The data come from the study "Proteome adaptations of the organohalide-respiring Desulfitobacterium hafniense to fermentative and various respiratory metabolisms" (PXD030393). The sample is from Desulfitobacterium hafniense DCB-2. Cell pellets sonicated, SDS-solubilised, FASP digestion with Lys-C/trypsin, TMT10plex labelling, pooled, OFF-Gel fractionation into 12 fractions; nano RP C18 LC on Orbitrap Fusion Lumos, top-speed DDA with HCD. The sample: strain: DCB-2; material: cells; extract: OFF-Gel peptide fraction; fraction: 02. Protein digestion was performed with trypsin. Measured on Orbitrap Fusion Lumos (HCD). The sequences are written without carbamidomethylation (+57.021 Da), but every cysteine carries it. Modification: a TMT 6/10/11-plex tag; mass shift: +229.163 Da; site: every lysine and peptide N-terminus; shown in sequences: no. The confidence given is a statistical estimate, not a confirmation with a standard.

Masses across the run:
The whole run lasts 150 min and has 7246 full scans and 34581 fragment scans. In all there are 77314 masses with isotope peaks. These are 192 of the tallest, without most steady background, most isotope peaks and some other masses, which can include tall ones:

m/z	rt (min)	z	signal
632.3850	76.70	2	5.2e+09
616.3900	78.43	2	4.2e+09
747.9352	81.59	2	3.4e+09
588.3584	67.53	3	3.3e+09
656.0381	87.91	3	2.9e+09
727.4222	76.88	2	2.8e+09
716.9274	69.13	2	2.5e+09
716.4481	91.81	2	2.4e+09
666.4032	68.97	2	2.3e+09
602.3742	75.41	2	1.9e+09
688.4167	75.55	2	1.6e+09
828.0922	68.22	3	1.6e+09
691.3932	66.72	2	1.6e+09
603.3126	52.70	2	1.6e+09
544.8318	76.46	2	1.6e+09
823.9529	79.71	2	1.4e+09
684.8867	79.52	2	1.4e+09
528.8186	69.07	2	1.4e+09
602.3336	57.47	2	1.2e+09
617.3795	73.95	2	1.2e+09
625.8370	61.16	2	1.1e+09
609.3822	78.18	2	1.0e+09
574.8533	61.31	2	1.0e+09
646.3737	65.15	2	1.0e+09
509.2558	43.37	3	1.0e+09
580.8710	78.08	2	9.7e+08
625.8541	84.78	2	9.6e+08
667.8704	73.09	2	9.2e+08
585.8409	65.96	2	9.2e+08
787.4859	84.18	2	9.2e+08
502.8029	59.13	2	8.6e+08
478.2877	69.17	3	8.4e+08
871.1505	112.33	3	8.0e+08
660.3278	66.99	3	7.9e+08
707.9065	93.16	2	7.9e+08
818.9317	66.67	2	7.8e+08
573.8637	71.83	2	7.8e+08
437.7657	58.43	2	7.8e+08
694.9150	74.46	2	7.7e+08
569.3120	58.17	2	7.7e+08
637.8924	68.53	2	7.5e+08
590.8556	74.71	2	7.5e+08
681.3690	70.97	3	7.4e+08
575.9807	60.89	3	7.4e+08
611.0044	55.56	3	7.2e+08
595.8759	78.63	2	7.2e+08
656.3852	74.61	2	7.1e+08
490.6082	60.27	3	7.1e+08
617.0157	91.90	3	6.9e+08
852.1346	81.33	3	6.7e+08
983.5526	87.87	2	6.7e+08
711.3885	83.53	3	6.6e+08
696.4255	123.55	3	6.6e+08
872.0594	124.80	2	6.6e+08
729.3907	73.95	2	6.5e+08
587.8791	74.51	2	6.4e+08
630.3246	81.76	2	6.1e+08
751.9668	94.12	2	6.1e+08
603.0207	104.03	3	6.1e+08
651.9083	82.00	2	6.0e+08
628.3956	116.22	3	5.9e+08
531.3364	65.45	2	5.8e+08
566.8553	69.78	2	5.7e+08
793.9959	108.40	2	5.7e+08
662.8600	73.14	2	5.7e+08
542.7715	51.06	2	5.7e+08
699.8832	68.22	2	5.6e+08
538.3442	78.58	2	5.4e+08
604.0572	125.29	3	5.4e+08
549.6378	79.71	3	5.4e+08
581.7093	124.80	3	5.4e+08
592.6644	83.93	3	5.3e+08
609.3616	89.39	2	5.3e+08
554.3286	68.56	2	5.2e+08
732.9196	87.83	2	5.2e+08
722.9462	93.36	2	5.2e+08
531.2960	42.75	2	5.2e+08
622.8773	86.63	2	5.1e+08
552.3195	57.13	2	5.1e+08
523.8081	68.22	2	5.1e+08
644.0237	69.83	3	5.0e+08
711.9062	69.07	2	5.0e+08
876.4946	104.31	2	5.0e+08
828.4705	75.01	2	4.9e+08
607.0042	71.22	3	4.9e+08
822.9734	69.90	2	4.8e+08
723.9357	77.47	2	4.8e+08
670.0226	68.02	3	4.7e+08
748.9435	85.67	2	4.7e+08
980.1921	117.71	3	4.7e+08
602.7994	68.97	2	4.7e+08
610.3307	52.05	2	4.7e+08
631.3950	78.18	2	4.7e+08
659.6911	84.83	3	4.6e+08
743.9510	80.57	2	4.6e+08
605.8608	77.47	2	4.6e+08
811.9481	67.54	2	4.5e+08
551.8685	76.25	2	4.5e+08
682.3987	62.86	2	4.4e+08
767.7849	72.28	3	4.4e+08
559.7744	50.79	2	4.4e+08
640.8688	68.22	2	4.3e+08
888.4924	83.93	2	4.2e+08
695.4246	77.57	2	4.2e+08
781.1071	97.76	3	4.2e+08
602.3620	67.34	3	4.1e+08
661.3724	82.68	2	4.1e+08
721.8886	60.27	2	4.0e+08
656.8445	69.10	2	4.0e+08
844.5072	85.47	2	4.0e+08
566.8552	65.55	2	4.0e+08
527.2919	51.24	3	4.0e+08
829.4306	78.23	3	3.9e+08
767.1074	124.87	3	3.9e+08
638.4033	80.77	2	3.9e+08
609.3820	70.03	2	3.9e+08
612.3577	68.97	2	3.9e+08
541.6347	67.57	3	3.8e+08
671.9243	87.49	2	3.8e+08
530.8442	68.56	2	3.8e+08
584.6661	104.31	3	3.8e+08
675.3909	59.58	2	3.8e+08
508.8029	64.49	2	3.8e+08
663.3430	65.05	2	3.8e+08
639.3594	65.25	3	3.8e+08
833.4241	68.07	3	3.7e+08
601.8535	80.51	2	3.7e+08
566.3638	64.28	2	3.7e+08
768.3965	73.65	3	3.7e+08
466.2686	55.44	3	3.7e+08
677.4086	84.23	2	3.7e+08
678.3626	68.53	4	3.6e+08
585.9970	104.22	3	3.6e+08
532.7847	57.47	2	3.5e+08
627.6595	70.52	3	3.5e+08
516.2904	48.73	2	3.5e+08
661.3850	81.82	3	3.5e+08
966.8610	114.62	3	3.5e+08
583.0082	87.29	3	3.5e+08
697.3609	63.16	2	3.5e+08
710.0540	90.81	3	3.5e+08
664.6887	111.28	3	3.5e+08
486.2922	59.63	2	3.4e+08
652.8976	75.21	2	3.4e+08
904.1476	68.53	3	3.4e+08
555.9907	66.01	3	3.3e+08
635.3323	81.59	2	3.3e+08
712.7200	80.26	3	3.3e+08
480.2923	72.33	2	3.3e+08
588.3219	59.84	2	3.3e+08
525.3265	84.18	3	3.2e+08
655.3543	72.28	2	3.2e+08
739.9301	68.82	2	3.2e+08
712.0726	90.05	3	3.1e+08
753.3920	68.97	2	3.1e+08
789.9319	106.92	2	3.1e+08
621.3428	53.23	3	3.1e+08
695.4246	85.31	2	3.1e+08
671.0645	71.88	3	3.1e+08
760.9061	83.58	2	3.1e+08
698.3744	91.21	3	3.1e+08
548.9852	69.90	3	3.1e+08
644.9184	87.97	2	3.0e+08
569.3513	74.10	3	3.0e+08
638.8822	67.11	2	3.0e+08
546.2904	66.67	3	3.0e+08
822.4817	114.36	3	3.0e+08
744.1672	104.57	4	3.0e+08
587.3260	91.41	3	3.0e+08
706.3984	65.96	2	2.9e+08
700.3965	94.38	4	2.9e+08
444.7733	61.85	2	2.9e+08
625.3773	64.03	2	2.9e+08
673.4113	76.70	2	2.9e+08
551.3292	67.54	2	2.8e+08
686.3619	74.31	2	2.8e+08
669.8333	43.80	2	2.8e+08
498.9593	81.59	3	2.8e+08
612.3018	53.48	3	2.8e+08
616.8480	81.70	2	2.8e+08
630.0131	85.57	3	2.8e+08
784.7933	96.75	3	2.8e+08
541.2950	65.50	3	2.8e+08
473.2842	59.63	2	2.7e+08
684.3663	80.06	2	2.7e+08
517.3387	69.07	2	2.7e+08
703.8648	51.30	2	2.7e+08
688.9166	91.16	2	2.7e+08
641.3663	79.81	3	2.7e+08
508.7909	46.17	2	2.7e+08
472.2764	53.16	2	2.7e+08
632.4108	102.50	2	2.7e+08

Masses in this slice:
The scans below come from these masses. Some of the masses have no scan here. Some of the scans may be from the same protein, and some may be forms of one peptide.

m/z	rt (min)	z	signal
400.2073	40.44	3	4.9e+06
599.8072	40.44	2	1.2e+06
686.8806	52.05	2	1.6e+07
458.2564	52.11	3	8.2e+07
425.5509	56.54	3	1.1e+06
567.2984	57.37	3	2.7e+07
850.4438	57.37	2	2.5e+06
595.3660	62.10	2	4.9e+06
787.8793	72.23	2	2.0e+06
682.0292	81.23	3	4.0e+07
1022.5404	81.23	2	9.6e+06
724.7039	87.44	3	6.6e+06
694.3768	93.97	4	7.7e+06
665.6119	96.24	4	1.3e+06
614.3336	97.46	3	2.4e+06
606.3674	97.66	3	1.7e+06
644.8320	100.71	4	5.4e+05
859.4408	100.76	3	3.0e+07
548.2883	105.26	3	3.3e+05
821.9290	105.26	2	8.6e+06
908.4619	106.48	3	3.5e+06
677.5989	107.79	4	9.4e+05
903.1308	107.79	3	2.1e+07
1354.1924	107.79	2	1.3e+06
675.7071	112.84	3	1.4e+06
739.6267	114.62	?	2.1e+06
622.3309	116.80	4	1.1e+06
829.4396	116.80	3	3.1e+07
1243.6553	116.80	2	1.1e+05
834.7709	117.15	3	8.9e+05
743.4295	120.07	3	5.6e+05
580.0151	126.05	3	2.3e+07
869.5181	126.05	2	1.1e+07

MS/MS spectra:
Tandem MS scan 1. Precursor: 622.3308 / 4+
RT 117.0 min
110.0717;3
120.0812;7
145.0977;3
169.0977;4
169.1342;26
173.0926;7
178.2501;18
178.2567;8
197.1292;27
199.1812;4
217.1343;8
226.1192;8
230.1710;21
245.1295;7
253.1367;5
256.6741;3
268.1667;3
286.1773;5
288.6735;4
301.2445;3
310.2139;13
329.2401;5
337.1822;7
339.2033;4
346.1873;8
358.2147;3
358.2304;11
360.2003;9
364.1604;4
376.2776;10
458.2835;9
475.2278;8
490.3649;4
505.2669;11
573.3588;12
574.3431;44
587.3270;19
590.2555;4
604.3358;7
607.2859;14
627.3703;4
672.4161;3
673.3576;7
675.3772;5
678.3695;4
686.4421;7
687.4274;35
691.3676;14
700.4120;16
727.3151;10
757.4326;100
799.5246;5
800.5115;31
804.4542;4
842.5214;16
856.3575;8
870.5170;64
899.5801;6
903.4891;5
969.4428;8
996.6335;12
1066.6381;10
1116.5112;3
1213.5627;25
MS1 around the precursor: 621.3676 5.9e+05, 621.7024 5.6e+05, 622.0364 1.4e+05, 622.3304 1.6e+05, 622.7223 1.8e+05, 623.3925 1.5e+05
Interpretation: QM[+15.9949]VSIATALIPFLEHDDANR
Confidence: 0.99
Ions assigned:
1213.5627	y10
230.1710	cleaved tag
691.3676	b4
607.2859	y10^2
358.2304	b1
505.2669	b2
727.3151	y6
360.2003	y3
969.4428	y8
856.3575	y7
475.2278	y4
120.0812	imm F
604.3358	b3
673.3576	b4-18
627.3703	b4-64
804.4542	b5
364.1604	y6^2
590.2555	y5
1116.5112	y9
110.0717	imm H

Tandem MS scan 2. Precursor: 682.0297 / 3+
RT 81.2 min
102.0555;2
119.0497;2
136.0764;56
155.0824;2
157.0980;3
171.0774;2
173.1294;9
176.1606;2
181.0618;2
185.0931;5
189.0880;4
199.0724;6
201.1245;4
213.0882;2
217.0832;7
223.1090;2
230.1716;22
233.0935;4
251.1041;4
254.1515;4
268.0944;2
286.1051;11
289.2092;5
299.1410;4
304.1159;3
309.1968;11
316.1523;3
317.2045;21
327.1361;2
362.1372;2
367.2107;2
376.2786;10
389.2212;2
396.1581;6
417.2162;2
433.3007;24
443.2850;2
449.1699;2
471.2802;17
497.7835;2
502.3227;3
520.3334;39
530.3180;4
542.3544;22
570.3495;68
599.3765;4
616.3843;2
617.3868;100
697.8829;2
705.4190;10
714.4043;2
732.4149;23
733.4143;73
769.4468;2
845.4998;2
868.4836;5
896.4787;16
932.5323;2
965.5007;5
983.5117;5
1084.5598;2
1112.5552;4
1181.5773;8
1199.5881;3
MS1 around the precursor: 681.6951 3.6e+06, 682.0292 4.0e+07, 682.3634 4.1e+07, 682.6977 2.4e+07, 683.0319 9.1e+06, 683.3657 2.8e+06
Interpretation: SPGVYYSESIDPSGK
Confidence: 0.99
Ions assigned:
617.3868	y4
733.4143	b5
570.3495	b4
136.0764	imm Y
520.3334	y3
433.3007	y2
732.4149	y5
230.1716	cleaved tag
542.3544	a4
317.2045	b1
471.2802	b3
896.4787	b6
286.1051	int(SES-18)
309.1968	y4^2
705.4190	a5
376.2786	y1
173.1294	int(SI-28)
1181.5773	b9-18
217.0832	int(SE)
199.0724	int(SE-18)
983.5117	b7
965.5007	b7-18
868.4836	a6
185.0931	int(PS)
289.2092	a1
233.0935	int(YS-18)
1112.5552	b8
299.1410	int(YY-28)
251.1041	int(YS)
189.0880	int(SE-28)
254.1515	int(PGV)
599.3765	y4-18
201.1245	int(SI)
316.1523	int(SID)
304.1159	int(SES)
1199.5881	b9
502.3227	y3-18
157.0980	int(GV)
417.2162	int(PGVY)
102.0555	imm E
223.1090	int(YS-28)
932.5323	y7
845.4998	y6
155.0824	int(PG)
327.1361	int(YY)
714.4043	y5-18
213.0882	int(DP)
1084.5598	a8
443.2850	a3

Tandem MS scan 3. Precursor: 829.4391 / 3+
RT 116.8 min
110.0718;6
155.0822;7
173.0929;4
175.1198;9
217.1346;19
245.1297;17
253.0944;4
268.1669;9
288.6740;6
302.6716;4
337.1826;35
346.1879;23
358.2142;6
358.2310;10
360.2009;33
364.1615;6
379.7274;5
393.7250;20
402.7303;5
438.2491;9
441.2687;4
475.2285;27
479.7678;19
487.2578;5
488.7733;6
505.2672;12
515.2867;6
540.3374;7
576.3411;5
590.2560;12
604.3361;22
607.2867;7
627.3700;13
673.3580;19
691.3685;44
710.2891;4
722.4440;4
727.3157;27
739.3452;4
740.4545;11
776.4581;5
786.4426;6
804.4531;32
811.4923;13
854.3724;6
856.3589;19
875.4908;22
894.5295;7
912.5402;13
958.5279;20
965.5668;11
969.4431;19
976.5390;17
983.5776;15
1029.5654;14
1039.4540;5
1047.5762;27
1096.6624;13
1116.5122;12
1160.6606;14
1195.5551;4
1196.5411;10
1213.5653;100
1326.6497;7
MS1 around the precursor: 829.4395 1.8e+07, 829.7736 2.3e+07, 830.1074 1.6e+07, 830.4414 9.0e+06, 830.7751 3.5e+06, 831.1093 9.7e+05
The same neutral mass as scan 1, in a different charge state and at about the same time. Shared peaks include that scan's y5, y6, y6^2, y7, y8, y9, y10 and y10^2.
Interpretation: QM[+15.9949]VSIATALIPFLEHDDANR
Confidence: 0.99
Ions assigned:
1213.5653	y10
691.3685	b4
360.2009	y3
804.4531	b5
1047.5762	b8
475.2285	y4
727.3157	y6
604.3361	b3
875.4908	b6
958.5279	b7-18
217.1346	int(PF-28)
856.3589	y7
673.3580	b4-18
969.4431	y8
245.1297	int(PF)
976.5390	b7
983.5776	b8-64
1029.5654	b8-18
1160.6606	b9
811.4923	b6-64
912.5402	b7-64
627.3700	b4-64
1096.6624	b9-64
1116.5122	y9
505.2672	b2
590.2560	y5
740.4545	b5-64
1196.5411	y10-17
358.2310	b1
175.1198	y1
607.2867	y10^2
1326.6497	y11
155.0822	int(AT-18)
540.3374	b3-64
358.2142	int(IPF)
364.1615	y6^2
110.0718	imm H
786.4426	b5-18
776.4581	a5
487.2578	b2-18
576.3411	a3
441.2687	b2-64
173.0929	int(AT)
710.2891	y6-17
739.3452	int(PFLEHD)
253.0944	int(HD)
1195.5551	y10-18

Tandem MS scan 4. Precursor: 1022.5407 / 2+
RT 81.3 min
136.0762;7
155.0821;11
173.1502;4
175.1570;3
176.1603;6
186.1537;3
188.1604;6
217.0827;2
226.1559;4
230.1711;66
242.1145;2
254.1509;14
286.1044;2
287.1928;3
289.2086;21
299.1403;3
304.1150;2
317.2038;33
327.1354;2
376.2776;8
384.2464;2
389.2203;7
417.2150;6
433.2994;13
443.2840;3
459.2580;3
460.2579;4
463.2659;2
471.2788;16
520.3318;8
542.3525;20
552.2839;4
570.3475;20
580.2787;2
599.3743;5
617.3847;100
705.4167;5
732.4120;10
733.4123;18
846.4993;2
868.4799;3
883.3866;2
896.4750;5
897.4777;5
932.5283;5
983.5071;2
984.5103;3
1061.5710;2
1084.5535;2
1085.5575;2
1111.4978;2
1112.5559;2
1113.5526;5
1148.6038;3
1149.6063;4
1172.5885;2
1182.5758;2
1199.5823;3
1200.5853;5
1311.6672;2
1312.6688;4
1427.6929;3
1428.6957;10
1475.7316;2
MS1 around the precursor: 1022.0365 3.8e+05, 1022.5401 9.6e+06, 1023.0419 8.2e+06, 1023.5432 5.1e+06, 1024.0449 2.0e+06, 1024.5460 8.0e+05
The same neutral mass as scan 2, at another charge and at about the same time. Shared peaks include scan 2's b8, b9, y1, y2, y3, y4, y5 and y7.
Interpretation: SPGVYYSESIDPSGK
Confidence: 0.99
Ions assigned:
617.3847	y4
230.1711	cleaved tag
317.2038	b1
289.2086	a1
542.3525	a4
570.3475	b4
733.4123	b5
471.2788	b3
254.1509	int(PGV)
433.2994	y2
155.0821	int(PG)
732.4120	y5
376.2776	y1
520.3318	y3
136.0762	imm Y
417.2150	int(PGVY)
705.4167	a5
897.4777	b6 M+1
896.4750	b6
599.3743	y4-18
1200.5853	b9 M+1
932.5283	y7
1149.6063	y9 M+1
1312.6688	b10
1148.6038	y9
1199.5823	b9
1427.6929	b11
443.2840	a3
299.1403	int(YY-28)
868.4799	a6
983.5071	b7
1112.5559	b8
580.2787	int(PGVYY)
1061.5710	y8
1311.6672	y10
327.1354	int(YY)
217.0827	int(SE)
1084.5535	a8
304.1150	int(SES)
242.1145	int(PSG)
286.1044	int(SES-18)

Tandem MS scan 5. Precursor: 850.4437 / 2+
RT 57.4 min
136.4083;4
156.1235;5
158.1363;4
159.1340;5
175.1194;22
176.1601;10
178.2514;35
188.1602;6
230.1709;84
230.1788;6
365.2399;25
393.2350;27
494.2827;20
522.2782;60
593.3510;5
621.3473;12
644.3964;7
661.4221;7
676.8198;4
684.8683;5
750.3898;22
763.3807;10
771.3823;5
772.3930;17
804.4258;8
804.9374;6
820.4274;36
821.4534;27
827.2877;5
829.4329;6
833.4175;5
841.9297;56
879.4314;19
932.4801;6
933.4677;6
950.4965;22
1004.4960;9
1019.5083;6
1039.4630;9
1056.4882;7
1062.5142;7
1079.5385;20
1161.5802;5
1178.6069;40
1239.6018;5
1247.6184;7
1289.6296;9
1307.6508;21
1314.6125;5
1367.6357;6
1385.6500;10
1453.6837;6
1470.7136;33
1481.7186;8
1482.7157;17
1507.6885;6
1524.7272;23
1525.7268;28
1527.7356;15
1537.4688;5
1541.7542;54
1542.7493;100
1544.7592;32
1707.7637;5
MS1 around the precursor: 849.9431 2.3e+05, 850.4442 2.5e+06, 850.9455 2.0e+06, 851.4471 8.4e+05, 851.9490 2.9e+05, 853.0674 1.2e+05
Interpretation: YEVEECKER
Confidence: 0.99
Ions assigned:
230.1709	cleaved tag
522.2782	b2
841.9297	precursor-17^2
1178.6069	y7
821.4534	y4
393.2350	b1
365.2399	a1
750.3898	b4
175.1194	y1
950.4965	y5
1307.6508	y8
494.2827	a2
1079.5385	y6
879.4314	b5
621.3473	b3
763.3807	b8^2
1039.4630	b6
1289.6296	y8-18
804.4258	y4-17
661.4221	y3
644.3964	y3-17
1062.5142	y6-17
932.4801	y5-18
933.4677	y5-17
1161.5802	y7-17
593.3510	a3

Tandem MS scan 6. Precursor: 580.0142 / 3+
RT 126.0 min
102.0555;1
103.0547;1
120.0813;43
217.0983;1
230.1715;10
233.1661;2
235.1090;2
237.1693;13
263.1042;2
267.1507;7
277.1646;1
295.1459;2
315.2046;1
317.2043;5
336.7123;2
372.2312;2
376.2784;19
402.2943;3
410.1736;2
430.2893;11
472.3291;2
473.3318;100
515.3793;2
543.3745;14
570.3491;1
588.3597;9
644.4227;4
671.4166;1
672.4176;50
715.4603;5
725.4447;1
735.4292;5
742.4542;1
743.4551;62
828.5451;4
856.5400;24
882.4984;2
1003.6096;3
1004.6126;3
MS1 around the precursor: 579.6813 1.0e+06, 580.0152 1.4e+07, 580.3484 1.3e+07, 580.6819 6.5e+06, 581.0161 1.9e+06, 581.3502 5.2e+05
Interpretation: SLLEALFFDPK
Confidence: 0.99
Ions assigned:
473.3318	y2
743.4551	b5
672.4176	b4
120.0813	imm F
856.5400	b6
376.2784	y1
543.3745	b3
237.1693	y2^2
430.2893	b2
230.1715	cleaved tag
588.3597	y3
267.1507	int(FF-28)
735.4292	y4
715.4603	a5
317.2043	b1
644.4227	a4
828.5451	a6
1004.6126	b7 M+1
1003.6096	b7
402.2943	a2
515.3793	a3
882.4984	y5
263.1042	int(FD)
410.1736	int(FFD)
235.1090	int(FD-28)
295.1459	int(FF)
570.3491	y3-18
102.0555	imm E
725.4447	b5-18

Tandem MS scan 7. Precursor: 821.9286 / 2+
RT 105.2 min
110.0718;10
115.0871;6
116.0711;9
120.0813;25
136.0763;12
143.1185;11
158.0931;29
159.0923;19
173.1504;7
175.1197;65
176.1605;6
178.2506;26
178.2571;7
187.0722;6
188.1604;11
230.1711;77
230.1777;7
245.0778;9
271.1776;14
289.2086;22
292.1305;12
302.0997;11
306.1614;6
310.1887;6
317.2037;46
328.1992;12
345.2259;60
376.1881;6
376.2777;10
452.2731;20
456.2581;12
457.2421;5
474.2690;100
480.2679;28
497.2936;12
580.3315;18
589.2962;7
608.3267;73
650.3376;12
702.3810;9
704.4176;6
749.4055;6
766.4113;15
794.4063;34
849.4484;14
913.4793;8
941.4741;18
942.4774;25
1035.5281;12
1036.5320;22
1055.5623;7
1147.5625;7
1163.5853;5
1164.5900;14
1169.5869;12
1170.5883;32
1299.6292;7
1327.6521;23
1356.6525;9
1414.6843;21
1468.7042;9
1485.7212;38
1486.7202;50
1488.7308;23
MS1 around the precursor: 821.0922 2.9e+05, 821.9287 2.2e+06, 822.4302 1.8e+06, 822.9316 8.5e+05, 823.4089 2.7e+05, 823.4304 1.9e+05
Interpretation: SYQWFLDEGLR
Confidence: 0.99
Ions assigned:
474.2690	y4
230.1711	cleaved tag
608.3267	b3
175.1197	y1
345.2259	y3
317.2037	b1
794.4063	b4
158.0931	y1-17
480.2679	b2
120.0813	imm F
289.2086	a1
452.2731	a2
159.0923	imm W
941.4741	b5
580.3315	a3
766.4113	a4
271.1776	y2-17
849.4484	y7
292.1305	int(YQ)
1169.5869	b7
1035.5281	y8
136.0763	imm Y
456.2581	y4-18
328.1992	y3-17
302.0997	int(DEG)
245.0778	int(DE)
702.3810	y6
913.4793	a5
589.2962	y5
187.0722	int(EG)
376.1881	int(FLD)
1163.5853	y9
457.2421	y4-17

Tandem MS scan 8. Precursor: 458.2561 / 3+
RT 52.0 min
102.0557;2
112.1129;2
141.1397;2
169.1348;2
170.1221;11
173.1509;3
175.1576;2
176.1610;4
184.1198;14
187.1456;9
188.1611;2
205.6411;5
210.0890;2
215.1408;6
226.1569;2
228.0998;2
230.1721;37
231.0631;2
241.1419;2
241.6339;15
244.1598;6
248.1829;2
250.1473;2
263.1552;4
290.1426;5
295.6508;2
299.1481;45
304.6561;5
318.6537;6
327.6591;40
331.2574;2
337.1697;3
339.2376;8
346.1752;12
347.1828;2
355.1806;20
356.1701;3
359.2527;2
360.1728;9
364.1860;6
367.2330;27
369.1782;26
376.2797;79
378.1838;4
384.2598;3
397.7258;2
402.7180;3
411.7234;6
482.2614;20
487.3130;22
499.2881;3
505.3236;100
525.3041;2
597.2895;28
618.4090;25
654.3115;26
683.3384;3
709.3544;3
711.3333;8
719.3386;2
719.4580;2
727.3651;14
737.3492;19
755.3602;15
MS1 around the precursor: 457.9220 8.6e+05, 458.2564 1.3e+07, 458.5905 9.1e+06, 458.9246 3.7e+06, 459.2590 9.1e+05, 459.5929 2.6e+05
Interpretation: HDDGTLEK
Confidence: 0.99
Ions assigned:
505.3236	y2
376.2797	y1
299.1481	b3^2
327.6591	b4^2
230.1721	cleaved tag
597.2895	b3
367.2330	b1
369.1782	b5-18^2
654.3115	b4
618.4090	y3
487.3130	y2-18
482.2614	b2
737.3492	b5-18
241.6339	b2^2
755.3602	b5
727.3651	a5
184.1198	b1^2
187.1456	int(TL-28)
339.2376	a1
215.1408	int(TL)
318.6537	b4-18^2
244.1598	y2-18^2
290.1426	b3-18^2
378.1838	b5^2
102.0557	imm E
359.2527	y1-17
231.0631	int(DD)
719.4580	y4

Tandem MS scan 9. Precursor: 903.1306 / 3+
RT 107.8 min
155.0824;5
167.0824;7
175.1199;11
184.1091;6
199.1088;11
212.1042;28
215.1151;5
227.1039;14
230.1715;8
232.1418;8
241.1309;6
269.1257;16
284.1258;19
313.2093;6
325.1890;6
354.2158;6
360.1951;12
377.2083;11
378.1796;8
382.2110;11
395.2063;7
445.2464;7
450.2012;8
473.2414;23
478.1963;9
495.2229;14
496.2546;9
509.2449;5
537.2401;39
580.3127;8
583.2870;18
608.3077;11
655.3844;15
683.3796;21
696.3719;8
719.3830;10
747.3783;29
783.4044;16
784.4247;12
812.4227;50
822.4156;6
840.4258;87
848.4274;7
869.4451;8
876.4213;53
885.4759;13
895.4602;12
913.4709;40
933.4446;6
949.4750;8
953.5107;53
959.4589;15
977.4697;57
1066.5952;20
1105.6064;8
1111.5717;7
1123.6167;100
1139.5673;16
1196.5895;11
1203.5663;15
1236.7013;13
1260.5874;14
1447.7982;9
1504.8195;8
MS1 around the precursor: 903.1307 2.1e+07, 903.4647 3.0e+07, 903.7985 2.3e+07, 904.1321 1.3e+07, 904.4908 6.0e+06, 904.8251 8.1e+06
Interpretation: M[+15.9949]CPIETPEGPNIGLIGSLSTYGR
Confidence: 0.99
Ions assigned:
1123.6167	y11
840.4258	y8
977.4697	b6
876.4213	b5
953.5107	y9
812.4227	b5-64
913.4709	b6-64
537.2401	b2
747.3783	b4
212.1042	int(PN)
473.2414	b2-64
683.3796	b4-64
1066.5952	y10
284.1258	int(PEG)
583.2870	y5
269.1257	int(GPN)
783.4044	y7
1139.5673	b8-64
1203.5663	b8
959.4589	b6-18
227.1039	int(PE)
495.2229	int(PEGPN)
1260.5874	b9
1236.7013	y12
608.3077	int(PEGPNI)
377.2083	b1
175.1199	y1
1196.5895	b9-64
199.1088	int(TP)
382.2110	int(GPNI)
719.3830	a4
1447.7982	y14
496.2546	y4
696.3719	y6
232.1418	y2
378.1796	y3-17
230.1715	cleaved tag
1504.8195	y15
1105.6064	y11-18
949.4750	a6
395.2063	y3
848.4274	a5
822.4156	y8-18
325.1890	int(PNI)
184.1091	int(PN-28)
155.0824	int(GP)
215.1151	y2-17
509.2449	a2

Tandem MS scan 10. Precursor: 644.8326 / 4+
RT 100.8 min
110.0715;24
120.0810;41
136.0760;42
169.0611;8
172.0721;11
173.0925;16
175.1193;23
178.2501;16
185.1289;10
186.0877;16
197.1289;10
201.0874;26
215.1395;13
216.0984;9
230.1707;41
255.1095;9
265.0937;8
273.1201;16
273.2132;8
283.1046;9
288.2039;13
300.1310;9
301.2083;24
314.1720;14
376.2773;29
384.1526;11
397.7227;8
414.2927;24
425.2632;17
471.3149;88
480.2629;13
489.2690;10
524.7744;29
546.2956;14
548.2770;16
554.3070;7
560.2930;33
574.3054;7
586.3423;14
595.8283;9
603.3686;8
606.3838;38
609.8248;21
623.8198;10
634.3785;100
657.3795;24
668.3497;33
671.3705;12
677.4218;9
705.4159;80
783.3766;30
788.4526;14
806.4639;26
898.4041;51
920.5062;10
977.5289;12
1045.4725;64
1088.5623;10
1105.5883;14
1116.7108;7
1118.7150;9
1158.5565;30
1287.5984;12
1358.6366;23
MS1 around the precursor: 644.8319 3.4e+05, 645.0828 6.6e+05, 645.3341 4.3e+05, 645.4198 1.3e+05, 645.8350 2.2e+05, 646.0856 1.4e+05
Interpretation: ALGYATNGQIAELFDDNEHIR
Confidence: 0.99
Ions assigned:
634.3785	b4
471.3149	b3
705.4159	b5
1045.4725	y8
898.4041	y7
136.0760	imm Y
120.0810	imm F
230.1707	cleaved tag
606.3838	a4
668.3497	y5
1158.5565	y9
783.3766	y6
201.0874	int(AE)
806.4639	b6
414.2927	b2
110.0715	imm H
301.2083	b1
175.1193	y1
1358.6366	y11
425.2632	y3
186.0877	int(GQ)
173.0925	int(AT)
273.1201	int(TNG)
1105.5883	b9
788.4526	b6-18
314.1720	int(IAE)
288.2039	y2
977.5289	b8
1287.5984	y10
172.0721	int(NG)
185.1289	int(IA)
1088.5623	b9-17
920.5062	b7
300.1310	int(NGQ)
677.4218	a5
216.0984	int(TN)
255.1095	int(TNG-18)
273.2132	a1
554.3070	y4

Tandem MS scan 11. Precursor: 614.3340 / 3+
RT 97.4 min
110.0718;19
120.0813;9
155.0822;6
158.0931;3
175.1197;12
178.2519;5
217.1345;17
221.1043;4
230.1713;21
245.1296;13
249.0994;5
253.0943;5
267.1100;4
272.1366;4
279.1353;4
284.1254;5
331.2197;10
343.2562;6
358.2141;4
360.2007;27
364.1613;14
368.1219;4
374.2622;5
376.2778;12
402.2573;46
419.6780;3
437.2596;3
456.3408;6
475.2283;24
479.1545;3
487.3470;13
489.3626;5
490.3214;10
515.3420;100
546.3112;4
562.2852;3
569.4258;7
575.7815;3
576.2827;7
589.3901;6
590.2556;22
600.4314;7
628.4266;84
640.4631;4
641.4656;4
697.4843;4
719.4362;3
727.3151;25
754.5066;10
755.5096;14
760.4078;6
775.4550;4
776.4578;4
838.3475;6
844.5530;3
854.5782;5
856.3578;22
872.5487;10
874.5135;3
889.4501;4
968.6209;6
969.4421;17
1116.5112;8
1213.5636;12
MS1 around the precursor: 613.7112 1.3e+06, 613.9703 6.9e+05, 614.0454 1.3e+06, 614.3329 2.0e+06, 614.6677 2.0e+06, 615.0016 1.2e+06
Compared with scan 1, the neutral mass is about 645.31 Da lighter. Recurring here: scan 1's y4, y5, y6, y6^2, y7, y8, y9 and y10.
Interpretation: TALIPFLEHDDANR
Confidence: 0.99
Ions assigned:
515.3420	b3
628.4266	b4
402.2573	b2
360.2007	y3
727.3151	y6
475.2283	y4
590.2556	y5
856.3578	y7
230.1713	cleaved tag
110.0718	imm H
969.4421	y8
217.1345	int(PF-28)
364.1613	y6^2
487.3470	a3
245.1296	int(PF)
175.1197	y1
1213.5636	y10
872.5487	b6
331.2197	b1
120.0813	imm F
1116.5112	y9
600.4314	a4
838.3475	y7-18
249.0994	int(EH-18)
253.0943	int(HD)
374.2622	a2
358.2141	int(IPF)
272.1366	y2-17
368.1219	int(HDD)
267.1100	int(EH)
844.5530	a6
419.6780	y7-18^2
158.0931	y1-17

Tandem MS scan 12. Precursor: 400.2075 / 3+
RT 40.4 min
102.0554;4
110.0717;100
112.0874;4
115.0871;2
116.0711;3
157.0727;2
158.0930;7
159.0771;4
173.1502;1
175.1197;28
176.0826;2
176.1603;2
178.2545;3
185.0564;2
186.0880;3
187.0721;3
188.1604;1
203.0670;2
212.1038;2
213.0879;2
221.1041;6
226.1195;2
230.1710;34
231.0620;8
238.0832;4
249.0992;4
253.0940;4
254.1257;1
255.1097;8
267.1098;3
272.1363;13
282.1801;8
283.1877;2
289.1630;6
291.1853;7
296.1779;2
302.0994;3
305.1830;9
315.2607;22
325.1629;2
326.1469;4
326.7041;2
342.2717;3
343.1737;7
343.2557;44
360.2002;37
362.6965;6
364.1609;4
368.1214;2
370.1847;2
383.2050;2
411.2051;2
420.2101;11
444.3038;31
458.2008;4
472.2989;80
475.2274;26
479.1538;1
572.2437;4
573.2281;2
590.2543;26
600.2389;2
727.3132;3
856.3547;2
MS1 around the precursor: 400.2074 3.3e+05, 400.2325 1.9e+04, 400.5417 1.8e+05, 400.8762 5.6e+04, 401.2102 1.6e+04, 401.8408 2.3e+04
Relative to scan 11, the neutral mass is about 642.38 Da lighter. The peaks in common include that scan's y1, y3, y4, y5, y6, y6^2 and y7.
Interpretation: LEHDDANR
Confidence: 0.99
Ions assigned:
110.0717	imm H
472.2989	b2
343.2557	b1
360.2002	y3
230.1710	cleaved tag
444.3038	a2
175.1197	y1
475.2274	y4
590.2543	y5
315.2607	a1
272.1363	y2-17
420.2101	b5^2
305.1830	b3^2
231.0620	int(DD)
158.0930	y1-17
343.1737	y3-17
362.6965	b4^2
289.1630	y2
364.1609	y6^2
253.0940	int(HD)
458.2008	y4-17
102.0554	imm E
572.2437	y5-18
249.0992	int(EH-18)
159.0771	int(DA-28)
112.0874	imm R-17
727.3132	y6
302.0994	int(DDA)
267.1098	int(EH)
187.0721	int(DA)
186.0880	int(AN)
573.2281	y5-17
203.0670	int(DD-28)
856.3547	y7
296.1779	b3-18^2
411.2051	b5-18^2
368.1214	int(HDD)

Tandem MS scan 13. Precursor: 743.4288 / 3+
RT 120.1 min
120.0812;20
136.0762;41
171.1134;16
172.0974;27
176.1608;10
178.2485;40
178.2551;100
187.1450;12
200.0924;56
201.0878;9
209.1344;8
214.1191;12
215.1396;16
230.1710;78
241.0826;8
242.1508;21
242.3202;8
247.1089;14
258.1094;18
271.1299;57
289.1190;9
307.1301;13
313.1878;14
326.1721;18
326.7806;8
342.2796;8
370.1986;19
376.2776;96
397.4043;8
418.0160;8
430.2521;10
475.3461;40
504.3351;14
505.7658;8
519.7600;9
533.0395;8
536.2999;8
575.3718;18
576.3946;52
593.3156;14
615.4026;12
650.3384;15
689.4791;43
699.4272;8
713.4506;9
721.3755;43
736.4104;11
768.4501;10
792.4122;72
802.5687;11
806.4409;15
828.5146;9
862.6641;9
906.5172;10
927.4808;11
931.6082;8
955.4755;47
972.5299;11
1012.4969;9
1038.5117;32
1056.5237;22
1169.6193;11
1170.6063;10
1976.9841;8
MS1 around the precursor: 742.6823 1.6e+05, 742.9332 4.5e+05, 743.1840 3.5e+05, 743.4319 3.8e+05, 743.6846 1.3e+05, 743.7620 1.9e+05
Interpretation: EAYGAAYTLQEILTVK
Confidence: 0.99
Ions assigned:
376.2776	y1
230.1710	cleaved tag
792.4122	b6
576.3946	y3
955.4755	b7
689.4791	y4
721.3755	b5
136.0762	imm Y
475.3461	y2
1038.5117	b8-18
1056.5237	b8
650.3384	b4
593.3156	b3
927.4808	a7
1169.6193	b9
802.5687	y5
430.2521	b2
931.6082	y6

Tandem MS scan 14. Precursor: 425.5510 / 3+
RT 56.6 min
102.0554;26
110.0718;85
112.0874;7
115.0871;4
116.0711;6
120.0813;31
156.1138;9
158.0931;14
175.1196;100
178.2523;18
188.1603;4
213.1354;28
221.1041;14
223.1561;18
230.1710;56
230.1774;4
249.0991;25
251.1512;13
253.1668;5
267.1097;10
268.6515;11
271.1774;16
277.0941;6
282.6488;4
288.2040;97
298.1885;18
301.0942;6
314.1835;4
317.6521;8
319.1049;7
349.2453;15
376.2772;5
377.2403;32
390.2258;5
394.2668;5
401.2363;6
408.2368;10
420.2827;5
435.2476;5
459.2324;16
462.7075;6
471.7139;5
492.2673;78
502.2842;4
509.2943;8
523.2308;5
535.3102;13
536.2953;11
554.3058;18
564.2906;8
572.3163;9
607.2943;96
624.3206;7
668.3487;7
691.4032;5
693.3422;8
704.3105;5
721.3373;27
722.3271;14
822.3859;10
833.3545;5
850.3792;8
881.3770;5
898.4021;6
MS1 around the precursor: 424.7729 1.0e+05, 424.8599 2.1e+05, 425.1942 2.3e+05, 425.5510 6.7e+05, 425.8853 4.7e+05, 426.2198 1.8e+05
Relative to scan 10, this peptide measures about 1301.67 Da lighter. Shared peaks include scan 10's y1, y2, y4, y5 and y7.
Interpretation: FDDNEHIR
Confidence: 0.99
Ions assigned:
175.1196	y1
288.2040	y2
607.2943	b3
110.0718	imm H
492.2673	b2
230.1710	cleaved tag
377.2403	b1
120.0813	imm F
213.1354	y3^2
721.3373	b4
102.0554	imm E
249.0991	int(EH-18)
223.1561	int(HI-28)
554.3058	y4
271.1774	y2-17
349.2453	a1
158.0931	y1-17
251.1512	int(HI)
268.6515	y4-18^2
536.2953	y4-18
408.2368	y3-17
267.1097	int(EH)
822.3859	a5
693.3422	a4
850.3792	b5
112.0874	imm R-17
668.3487	y5
898.4021	y7
881.3770	y7-17
833.3545	b5-17
704.3105	b4-17

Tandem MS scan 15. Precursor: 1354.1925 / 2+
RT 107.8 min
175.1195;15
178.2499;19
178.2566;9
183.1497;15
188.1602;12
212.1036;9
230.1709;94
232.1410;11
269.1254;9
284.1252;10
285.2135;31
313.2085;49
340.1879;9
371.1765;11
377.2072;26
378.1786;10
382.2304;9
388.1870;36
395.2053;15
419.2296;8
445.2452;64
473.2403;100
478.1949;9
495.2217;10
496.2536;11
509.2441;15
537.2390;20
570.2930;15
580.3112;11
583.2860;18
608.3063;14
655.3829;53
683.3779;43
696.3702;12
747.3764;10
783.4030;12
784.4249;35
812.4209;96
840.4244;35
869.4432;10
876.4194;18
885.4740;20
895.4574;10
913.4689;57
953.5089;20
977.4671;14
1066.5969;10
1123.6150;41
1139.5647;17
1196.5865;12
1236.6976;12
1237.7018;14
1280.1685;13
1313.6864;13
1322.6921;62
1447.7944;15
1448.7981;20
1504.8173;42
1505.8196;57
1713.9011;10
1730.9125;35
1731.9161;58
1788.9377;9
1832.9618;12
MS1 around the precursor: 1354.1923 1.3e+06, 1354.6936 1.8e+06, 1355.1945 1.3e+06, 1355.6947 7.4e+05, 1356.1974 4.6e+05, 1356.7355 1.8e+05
Same neutral mass as scan 9, at another charge and at about the same time. Recurring here: scan 9's y7, y8, y9, y10, y11, y12, y14 and y15.
Interpretation: M[+15.9949]CPIETPEGPNIGLIGSLSTYGR
Confidence: 0.99
Ions assigned:
473.2403	b2-64
812.4209	b5-64
230.1709	cleaved tag
1731.9161	y17 M+1
1505.8196	y15 M+1
913.4689	b6-64
683.3779	b4-64
1504.8173	y15
1123.6150	y11
840.4244	y8
1730.9125	y17
377.2072	b1
953.5089	y9
1448.7981	y14 M+1
537.2390	b2
583.2860	y5
876.4194	b5
1139.5647	b8-64
1447.7944	y14
175.1195	y1
570.2930	b3-64
509.2441	a2
395.2053	y3
608.3063	int(PEGPNI)
1237.7018	y12 M+1
977.4671	b6
696.3702	y6
783.4030	y7
1196.5865	b9-64
1236.6976	y12
371.1765	int(CPI)
496.2536	y4
232.1410	y2
284.1252	int(PEG)
747.3764	b4
495.2217	int(PEGPN)
1713.9011	y17-17
378.1786	y3-17
1066.5969	y10
340.1879	int(PIE)
269.1254	int(GPN)

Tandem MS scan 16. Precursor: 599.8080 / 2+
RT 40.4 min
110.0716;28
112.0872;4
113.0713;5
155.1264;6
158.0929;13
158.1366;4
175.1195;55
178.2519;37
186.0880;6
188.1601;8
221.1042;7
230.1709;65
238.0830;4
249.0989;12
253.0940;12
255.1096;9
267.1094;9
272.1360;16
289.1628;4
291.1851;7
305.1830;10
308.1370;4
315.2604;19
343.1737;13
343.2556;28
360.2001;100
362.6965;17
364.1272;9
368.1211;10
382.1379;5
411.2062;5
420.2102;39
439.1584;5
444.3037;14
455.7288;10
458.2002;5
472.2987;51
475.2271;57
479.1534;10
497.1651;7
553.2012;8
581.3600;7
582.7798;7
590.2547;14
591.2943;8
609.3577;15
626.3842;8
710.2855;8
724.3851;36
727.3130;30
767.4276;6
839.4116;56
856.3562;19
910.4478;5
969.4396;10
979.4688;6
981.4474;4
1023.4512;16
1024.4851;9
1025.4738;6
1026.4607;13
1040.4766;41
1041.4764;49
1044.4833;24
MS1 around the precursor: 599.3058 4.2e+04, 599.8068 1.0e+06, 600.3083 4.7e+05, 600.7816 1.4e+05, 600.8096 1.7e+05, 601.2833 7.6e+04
Same neutral mass as scan 12, in a different charge state and at about the same time. Recurring here: scan 12's b5^2, y1, y2, y3, y4, y5, y6 and y7.
Interpretation: LEHDDANR
Confidence: 0.99
Ions assigned:
360.2001	y3
230.1709	cleaved tag
475.2271	y4
839.4116	b5
175.1195	y1
472.2987	b2
420.2102	b5^2
724.3851	b4
727.3130	y6
110.0716	imm H
343.2556	b1
315.2604	a1
856.3562	y7
362.6965	b4^2
272.1360	y2-17
609.3577	b3
590.2547	y5
444.3037	a2
343.1737	y3-17
158.0929	y1-17
253.0940	int(HD)
249.0989	int(EH-18)
455.7288	b6^2
368.1211	int(HDD)
267.1094	int(EH)
1024.4851	b7
364.1272	int(EHD-18)
591.2943	precursor-17^2
710.2855	y6-17
497.1651	int(EHDD)
581.3600	a3
186.0880	int(AN)
458.2002	y4-17
439.1584	int(HDDA)
382.1379	int(EHD)
910.4478	b6
411.2062	b5-18^2
112.0872	imm R-17
289.1628	y2

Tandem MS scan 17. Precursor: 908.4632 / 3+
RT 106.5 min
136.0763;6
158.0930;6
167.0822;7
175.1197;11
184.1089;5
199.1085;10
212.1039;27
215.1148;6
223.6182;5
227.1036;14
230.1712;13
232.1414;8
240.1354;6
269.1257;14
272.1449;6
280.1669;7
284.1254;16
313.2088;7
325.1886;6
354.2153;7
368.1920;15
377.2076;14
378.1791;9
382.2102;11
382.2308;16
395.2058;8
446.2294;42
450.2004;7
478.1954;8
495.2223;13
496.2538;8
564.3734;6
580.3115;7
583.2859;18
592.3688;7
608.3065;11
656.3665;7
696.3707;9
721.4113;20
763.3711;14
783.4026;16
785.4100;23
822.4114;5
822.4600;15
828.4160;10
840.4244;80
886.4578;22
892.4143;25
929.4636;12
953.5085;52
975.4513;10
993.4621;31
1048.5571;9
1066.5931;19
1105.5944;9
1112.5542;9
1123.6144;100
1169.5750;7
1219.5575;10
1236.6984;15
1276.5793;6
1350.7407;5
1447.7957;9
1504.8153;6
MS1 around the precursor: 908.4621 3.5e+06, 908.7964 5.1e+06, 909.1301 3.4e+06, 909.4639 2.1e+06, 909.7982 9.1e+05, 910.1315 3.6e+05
Against scan 15, the neutral mass is about 16.00 Da heavier. Shared peaks include that scan's y7, y8, y9, y10, y11, y12, y14 and y15. Shifted by that mass: that scan's b4 to 763.3711, b5 to 892.4143, b6 to 993.4621.
Interpretation: M[+15.9949]CP[+15.9949]IETPEGPNIGLIGSLSTYGR
Confidence: 0.75
Could also be: none of these (confidence 0.25)
Ions assigned:
1123.6144	y11
840.4244	y8
953.5085	y9
993.4621	b6
212.1039	int(PN)
892.4143	b5
1066.5931	y10
583.2859	y5
284.1254	int(PEG)
783.4026	y7
1236.6984	y12
763.3711	b4
269.1257	int(GPN)
377.2076	b1
227.1036	int(PE)
230.1712	cleaved tag
495.2223	int(PEGPN)
929.4636	b6-64
608.3065	int(PEGPNI)
175.1197	y1
382.2102	int(GPNI)
828.4160	b5-64
1219.5575	b8
199.1085	int(TP)
975.4513	b6-18
1447.7957	y14
696.3707	y6
1105.5944	y11-18
378.1791	y3-17
496.2538	y4
232.1414	y2
395.2058	y3
1504.8153	y15
136.0763	imm Y
325.1886	int(PNI)
158.0930	y1-17
1276.5793	b9
215.1148	y2-17
184.1089	int(PN-28)
1350.7407	y13
822.4114	y8-18

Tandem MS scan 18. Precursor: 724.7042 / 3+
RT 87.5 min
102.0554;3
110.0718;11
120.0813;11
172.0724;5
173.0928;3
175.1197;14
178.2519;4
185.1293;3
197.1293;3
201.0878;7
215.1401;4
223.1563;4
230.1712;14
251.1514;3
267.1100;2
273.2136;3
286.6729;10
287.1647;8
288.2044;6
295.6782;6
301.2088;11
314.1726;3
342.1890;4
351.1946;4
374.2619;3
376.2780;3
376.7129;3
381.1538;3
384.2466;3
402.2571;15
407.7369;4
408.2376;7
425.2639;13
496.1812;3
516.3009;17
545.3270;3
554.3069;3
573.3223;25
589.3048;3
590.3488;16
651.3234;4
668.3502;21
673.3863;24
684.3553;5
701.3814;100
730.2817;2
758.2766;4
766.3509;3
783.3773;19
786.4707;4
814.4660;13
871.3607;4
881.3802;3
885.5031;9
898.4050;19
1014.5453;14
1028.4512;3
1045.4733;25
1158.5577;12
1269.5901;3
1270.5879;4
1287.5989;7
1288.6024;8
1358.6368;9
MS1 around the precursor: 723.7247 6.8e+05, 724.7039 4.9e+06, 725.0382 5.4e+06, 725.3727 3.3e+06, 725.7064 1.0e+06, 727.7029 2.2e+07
Relative to scan 10, this peptide measures about 404.21 Da lighter. The peaks in common include that scan's y4, y5, y6, y7, y8, y9, y10 and y11. Moved by the same mass: scan 10's b6 to 402.2571 (b2 here), b7 to 516.3009 (b3 here), b8 to 573.3223 (b4 here), b9 to 701.3814 (b5 here).
Interpretation: ATNGQIAELFDDNEHIR
Confidence: 0.99
Ions assigned:
701.3814	b5
573.3223	b4
1045.4733	y8
673.3863	a5
668.3502	y5
783.3773	y6
898.4050	y7
516.3009	b3
402.2571	b2
175.1197	y1
230.1712	cleaved tag
1014.5453	b8
425.2639	y3
814.4660	b6
1158.5577	y9
301.2088	b1
110.0718	imm H
120.0813	imm F
885.5031	b7
1358.6368	y11
1288.6024	y10 M+1
201.0878	int(AE)
408.2376	y3-17
1287.5989	y10
288.2044	y2
684.3553	b5-17
172.0724	int(NG)
223.1563	int(HI-28)
651.3234	y5-17
786.4707	a6
1270.5879	y10-18 M+1
251.1514	int(HI)
545.3270	a4
554.3069	y4
1269.5901	y10-18
185.1293	int(IA)
384.2466	b2-18
766.3509	y6-17
881.3802	y7-17
273.2136	a1
102.0554	imm E
496.1812	int(DNEH)
374.2619	a2
381.1538	int(NEH)
173.0928	int(AE-28)
1028.4512	y8-17
314.1726	int(IAE)
267.1100	int(EH)

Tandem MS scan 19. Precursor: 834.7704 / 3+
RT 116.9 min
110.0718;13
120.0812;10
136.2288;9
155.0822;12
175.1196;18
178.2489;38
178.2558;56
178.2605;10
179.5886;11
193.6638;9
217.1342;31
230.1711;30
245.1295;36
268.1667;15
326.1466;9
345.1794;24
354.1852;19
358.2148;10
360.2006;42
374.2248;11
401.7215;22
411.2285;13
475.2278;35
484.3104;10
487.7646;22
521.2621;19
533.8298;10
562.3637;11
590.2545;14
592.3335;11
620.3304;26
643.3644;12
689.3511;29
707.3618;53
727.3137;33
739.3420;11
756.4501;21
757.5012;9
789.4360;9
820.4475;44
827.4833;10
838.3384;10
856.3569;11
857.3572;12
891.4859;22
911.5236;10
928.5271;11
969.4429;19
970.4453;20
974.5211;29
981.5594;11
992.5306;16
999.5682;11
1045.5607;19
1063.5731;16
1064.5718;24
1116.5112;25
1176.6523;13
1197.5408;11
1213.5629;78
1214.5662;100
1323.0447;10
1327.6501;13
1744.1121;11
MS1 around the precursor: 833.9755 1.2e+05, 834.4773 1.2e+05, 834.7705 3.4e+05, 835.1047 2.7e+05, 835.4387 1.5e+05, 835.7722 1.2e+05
Against scan 3, this peptide measures about 15.99 Da heavier. Recurring here: that scan's y3, y4, y5, y6, y7, y8, y9 and y10. Moved by the same mass: that scan's b2 to 521.2621, b3 to 620.3304, b4 to 707.3618, b5 to 820.4475, b6 to 891.4859.
Interpretation: QM[+31.9898]VSIATALIPFLEHDDANR
Confidence: 0.90
Ions assigned:
1214.5662	y10 M+1
1213.5629	y10
707.3618	b4
820.4475	b5
360.2006	y3
245.1295	int(PF)
475.2278	y4
727.3137	y6
217.1342	int(PF-28)
230.1711	cleaved tag
974.5211	b7-18
689.3511	b4-18
620.3304	b3
1116.5112	y9
891.4859	b6
970.4453	y8 M+1
521.2621	b2
1045.5607	b8-18
969.4429	y8
175.1196	y1
1063.5731	b8
992.5306	b7
590.2545	y5
1176.6523	b9
110.0718	imm H
857.3572	y7 M+1
856.3569	y7
739.3420	int(PFLEHD)
592.3335	a3
120.0812	imm F
358.2148	int(IPF)

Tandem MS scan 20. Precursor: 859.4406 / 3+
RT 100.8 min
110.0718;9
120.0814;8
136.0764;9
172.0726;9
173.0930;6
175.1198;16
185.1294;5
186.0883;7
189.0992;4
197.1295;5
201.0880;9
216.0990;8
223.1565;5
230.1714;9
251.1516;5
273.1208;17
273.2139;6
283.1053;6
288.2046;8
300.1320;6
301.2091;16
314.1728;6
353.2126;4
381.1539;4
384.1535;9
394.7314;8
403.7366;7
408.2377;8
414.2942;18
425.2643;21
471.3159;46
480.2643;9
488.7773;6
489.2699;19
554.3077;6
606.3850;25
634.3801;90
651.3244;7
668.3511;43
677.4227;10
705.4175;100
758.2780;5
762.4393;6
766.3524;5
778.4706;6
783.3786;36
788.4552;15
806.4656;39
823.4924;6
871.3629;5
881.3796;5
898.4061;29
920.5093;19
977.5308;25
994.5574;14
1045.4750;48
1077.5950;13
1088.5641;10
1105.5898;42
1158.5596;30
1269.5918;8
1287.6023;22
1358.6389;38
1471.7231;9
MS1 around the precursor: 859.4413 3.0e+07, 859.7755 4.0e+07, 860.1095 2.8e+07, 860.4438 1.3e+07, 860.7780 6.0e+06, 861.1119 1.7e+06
Same neutral mass as scan 10, at another charge and at about the same time. Recurring here: scan 10's y4, y5, y6, y7, y8, y9, y10 and y11.
Interpretation: ALGYATNGQIAELFDDNEHIR
Confidence: 0.99
Ions assigned:
705.4175	b5
634.3801	b4
1045.4750	y8
471.3159	b3
668.3511	y5
1105.5898	b9
806.4656	b6
1358.6389	y11
783.3786	y6
1158.5596	y9
898.4061	y7
606.3850	a4
977.5308	b8
1287.6023	y10
425.2643	y3
920.5093	b7
414.2942	b2
273.1208	int(TNG)
175.1198	y1
301.2091	b1
788.4552	b6-18
1077.5950	a9
677.4227	a5
1088.5641	b9-17
1471.7231	y12
230.1714	cleaved tag
110.0718	imm H
172.0726	int(NG)
201.0880	int(AE)
136.0764	imm Y
408.2377	y3-17
288.2046	y2
1269.5918	y10-18
216.0990	int(TN)
120.0814	imm F
186.0883	int(GQ)
651.3244	y5-17
300.1320	int(NGQ)
554.3077	y4
173.0930	int(AT)
273.2139	a1
314.1728	int(IAE)
778.4706	a6
185.1294	int(IA)
251.1516	int(HI)
223.1565	int(HI-28)
766.3524	y6-17
881.3796	y7-17
381.1539	int(NEH)

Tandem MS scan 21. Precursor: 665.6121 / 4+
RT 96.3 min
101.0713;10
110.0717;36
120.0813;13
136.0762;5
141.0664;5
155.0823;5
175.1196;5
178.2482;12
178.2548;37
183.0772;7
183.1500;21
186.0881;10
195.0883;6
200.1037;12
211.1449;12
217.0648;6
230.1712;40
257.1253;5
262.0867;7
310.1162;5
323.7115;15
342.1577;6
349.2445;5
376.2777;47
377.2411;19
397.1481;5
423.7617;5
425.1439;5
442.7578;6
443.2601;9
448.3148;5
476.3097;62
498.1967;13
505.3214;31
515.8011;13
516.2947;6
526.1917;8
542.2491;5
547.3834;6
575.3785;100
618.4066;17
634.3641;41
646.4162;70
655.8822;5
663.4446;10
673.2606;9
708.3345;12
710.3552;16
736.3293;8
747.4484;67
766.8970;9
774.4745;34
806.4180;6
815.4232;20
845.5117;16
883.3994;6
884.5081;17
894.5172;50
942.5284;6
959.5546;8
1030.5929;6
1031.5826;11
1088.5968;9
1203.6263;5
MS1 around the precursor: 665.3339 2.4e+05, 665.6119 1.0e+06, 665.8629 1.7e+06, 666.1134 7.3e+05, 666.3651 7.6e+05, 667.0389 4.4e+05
Interpretation: FVVAQANAPLTDDGHFIEEK
Confidence: 0.99
Ions assigned:
575.3785	b3
646.4162	b4
747.4484	y4
476.3097	b2
894.5172	y5
376.2777	y1
634.3641	y3
230.1712	cleaved tag
110.0717	imm H
774.4745	b5
505.3214	y2
183.1500	int(PL-28)
815.4232	y12^2
377.2411	b1
845.5117	b6
710.3552	y10^2
120.0813	imm F
200.1037	int(AQ)
211.1449	int(PL)
1031.5826	y6
101.0713	imm Q
186.0881	int(AN)
766.8970	y11^2
1088.5968	y7
959.5546	b7
195.0883	int(GH)
342.1577	int(GHF)
547.3834	a3
516.2947	y6^2
1030.5929	b8
942.5284	b7-17
806.4180	y12-18^2
1203.6263	y8
448.3148	a2
542.2491	int(PLTDD)
310.1162	int(DGH)
349.2445	a1
425.1439	int(DDGH)
257.1253	int(ANA)

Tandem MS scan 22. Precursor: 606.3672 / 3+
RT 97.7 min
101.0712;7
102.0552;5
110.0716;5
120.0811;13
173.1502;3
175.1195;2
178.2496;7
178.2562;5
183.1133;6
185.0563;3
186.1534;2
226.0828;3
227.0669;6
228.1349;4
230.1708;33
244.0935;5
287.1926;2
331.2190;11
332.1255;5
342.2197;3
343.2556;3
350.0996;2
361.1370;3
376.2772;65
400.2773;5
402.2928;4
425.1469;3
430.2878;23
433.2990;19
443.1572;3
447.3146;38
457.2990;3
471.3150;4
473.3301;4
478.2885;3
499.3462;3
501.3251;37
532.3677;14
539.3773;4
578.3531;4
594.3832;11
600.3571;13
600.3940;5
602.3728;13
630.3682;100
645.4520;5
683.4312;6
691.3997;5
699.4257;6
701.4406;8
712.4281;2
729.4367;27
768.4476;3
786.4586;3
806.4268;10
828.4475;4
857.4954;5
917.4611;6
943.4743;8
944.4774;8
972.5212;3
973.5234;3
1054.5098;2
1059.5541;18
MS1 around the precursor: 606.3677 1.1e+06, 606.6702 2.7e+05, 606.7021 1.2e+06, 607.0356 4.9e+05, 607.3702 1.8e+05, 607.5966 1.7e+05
Interpretation: IGAEVSTGDILVGK
Confidence: 0.99
Ions assigned:
376.2772	y1
230.1708	cleaved tag
433.2990	y2
1059.5541	b9
532.3677	y3
600.3571	b4
699.4257	b5
645.4520	y4
400.2773	b2
102.0552	imm E
471.3150	b3
786.4586	b6
343.2556	b1
768.4476	b6-18
361.1370	int(STGD)

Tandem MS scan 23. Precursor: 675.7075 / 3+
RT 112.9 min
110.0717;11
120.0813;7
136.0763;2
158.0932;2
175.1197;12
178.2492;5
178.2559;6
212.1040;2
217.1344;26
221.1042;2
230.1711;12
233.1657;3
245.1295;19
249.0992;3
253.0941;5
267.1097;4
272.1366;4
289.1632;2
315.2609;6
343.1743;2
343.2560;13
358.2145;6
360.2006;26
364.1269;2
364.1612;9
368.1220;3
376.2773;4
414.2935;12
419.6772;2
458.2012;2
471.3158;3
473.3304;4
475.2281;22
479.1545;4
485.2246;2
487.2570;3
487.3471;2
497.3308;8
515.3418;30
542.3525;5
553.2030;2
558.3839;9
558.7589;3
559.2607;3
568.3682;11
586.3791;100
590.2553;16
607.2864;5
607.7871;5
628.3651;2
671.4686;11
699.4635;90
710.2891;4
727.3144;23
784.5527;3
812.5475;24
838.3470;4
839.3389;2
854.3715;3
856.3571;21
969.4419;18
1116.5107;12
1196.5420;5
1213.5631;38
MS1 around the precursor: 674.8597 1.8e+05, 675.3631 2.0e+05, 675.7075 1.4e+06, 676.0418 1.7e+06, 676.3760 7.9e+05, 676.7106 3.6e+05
Relative to scan 11, the neutral mass is about 184.12 Da heavier. Recurring here: that scan's y4, y5, y6, y6^2, y7, y8, y9 and y10. Moved by the same mass: that scan's b1 to 515.3418 (b3 here), b2 to 586.3791 (b4 here), b3 to 699.4635 (b5 here), b4 to 812.5475 (b6 here).
Interpretation: IATALIPFLEHDDANR
Confidence: 0.99
Ions assigned:
586.3791	b4
699.4635	b5
1213.5631	y10
515.3418	b3
360.2006	y3
217.1344	int(PF-28)
812.5475	b6
727.3144	y6
475.2281	y4
856.3571	y7
245.1295	int(PF)
969.4419	y8
590.2553	y5
343.2560	b1
230.1711	cleaved tag
414.2935	b2
1116.5107	y9
175.1197	y1
568.3682	b4-18
110.0717	imm H
671.4686	a5
558.3839	a4
364.1612	y6^2
497.3308	b3-18
120.0813	imm F
315.2609	a1
358.2145	int(IPF)
253.0941	int(HD)
607.7871	y10^2 M+1
1196.5420	y10-17
607.2864	y10^2
838.3470	y7-18
267.1097	int(EH)
272.1366	y2-17
710.2891	y6-17
487.2570	int(PFLE)
559.2607	y9^2 M+1
249.0992	int(EH-18)
558.7589	y9^2
368.1220	int(HDD)
784.5527	a6
487.3471	a3
289.1632	y2
419.6772	y7-18^2
485.2246	y8^2
158.0932	y1-17
343.1743	y3-17
839.3389	y7-17
458.2012	y4-17

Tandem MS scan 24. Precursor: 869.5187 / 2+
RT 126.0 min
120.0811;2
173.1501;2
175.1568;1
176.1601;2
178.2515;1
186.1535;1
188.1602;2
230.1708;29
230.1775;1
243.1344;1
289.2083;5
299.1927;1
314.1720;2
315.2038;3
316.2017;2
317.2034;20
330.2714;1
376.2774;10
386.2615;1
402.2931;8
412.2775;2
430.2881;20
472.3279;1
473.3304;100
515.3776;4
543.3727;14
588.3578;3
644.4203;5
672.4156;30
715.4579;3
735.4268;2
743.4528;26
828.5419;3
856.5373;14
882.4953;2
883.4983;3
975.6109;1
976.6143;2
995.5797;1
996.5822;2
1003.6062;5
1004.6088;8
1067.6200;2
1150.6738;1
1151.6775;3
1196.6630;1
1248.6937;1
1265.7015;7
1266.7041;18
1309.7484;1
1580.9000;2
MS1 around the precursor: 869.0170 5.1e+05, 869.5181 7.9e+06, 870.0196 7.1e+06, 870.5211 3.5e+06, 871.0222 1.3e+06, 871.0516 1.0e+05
The same neutral mass as scan 6, in a different charge state and at about the same time. The peaks in common include that scan's b5, b6, b7, y1, y2, y3, y4 and y5.
Interpretation: SLLEALFFDPK
Confidence: 0.99
Ions assigned:
473.3304	y2
672.4156	b4
230.1708	cleaved tag
743.4528	b5
317.2034	b1
430.2881	b2
543.3727	b3
856.5373	b6
376.2774	y1
402.2931	a2
1265.7015	b9
1003.6062	b7
644.4203	a4
289.2083	a1
515.3776	a3
715.4579	a5
588.3578	y3
828.5419	a6
314.1720	int(LEA)
120.0811	imm F
412.2775	b2-18
882.4953	y5
976.6143	a7 M+1
735.4268	y4
975.6109	a7
1150.6738	b8
243.1344	int(LE)
995.5797	y6

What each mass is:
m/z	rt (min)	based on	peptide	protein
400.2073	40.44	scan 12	LEHDDANR	rpoB
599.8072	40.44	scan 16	LEHDDANR	rpoB
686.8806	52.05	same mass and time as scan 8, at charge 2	HDDGTLEK	rpoB
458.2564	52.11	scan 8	HDDGTLEK	rpoB
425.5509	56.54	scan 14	FDDNEHIR	rpoB
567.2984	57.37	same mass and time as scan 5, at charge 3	YEVEECKER	rpoB
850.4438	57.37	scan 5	YEVEECKER	rpoB
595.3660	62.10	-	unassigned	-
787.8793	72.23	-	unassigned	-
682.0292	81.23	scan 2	SPGVYYSESIDPSGK	rpoB
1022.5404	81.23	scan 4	SPGVYYSESIDPSGK	rpoB
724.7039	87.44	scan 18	ATNGQIAELFDDNEHIR	rpoB
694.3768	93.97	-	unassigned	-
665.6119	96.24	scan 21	FVVAQANAPLTDDGHFIEEK	rpoB
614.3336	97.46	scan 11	TALIPFLEHDDANR	rpoB
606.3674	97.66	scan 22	IGAEVSTGDILVGK	rpoB
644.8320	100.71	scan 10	ALGYATNGQIAELFDDNEHIR	rpoB
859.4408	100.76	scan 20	ALGYATNGQIAELFDDNEHIR	rpoB
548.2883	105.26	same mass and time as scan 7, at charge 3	SYQWFLDEGLR	rpoB
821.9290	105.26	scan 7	SYQWFLDEGLR	rpoB
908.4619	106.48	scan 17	M[+15.9949]CP[+15.9949]IETPEGPNIGLIGSLSTYGR (uncertain)	rpoB, if the peptide is right
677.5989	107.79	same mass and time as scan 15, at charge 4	M[+15.9949]CPIETPEGPNIGLIGSLSTYGR	rpoB
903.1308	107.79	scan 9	M[+15.9949]CPIETPEGPNIGLIGSLSTYGR	rpoB
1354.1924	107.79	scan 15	M[+15.9949]CPIETPEGPNIGLIGSLSTYGR	rpoB
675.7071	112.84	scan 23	IATALIPFLEHDDANR	rpoB
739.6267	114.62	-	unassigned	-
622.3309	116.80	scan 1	QM[+15.9949]VSIATALIPFLEHDDANR	rpoB
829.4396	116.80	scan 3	QM[+15.9949]VSIATALIPFLEHDDANR	rpoB
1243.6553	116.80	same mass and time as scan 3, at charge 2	QM[+15.9949]VSIATALIPFLEHDDANR	rpoB
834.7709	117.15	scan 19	QM[+31.9898]VSIATALIPFLEHDDANR	rpoB
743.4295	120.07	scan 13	EAYGAAYTLQEILTVK	rpoB
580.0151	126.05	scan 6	SLLEALFFDPK	rpoB
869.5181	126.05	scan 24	SLLEALFFDPK	rpoB

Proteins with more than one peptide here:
- Scans 1, 2, 3, 4, 5, 6, 7, 8, 9, 10, 11, 12, 13, 14, 15, 16, 18, 19, 20, 21, 22, 23 and 24: 16 peptides of DNA-directed RNA polymerase subunit beta (rpoB, B8G1V8). These scans cover residues 34-44, 74-82, 139-153, 196-216, 251-261, 426-448, 482-501, 527-546, 604-611, 734-747 and 986-1001 of its 1115 residues. Scan 17 may belong here too.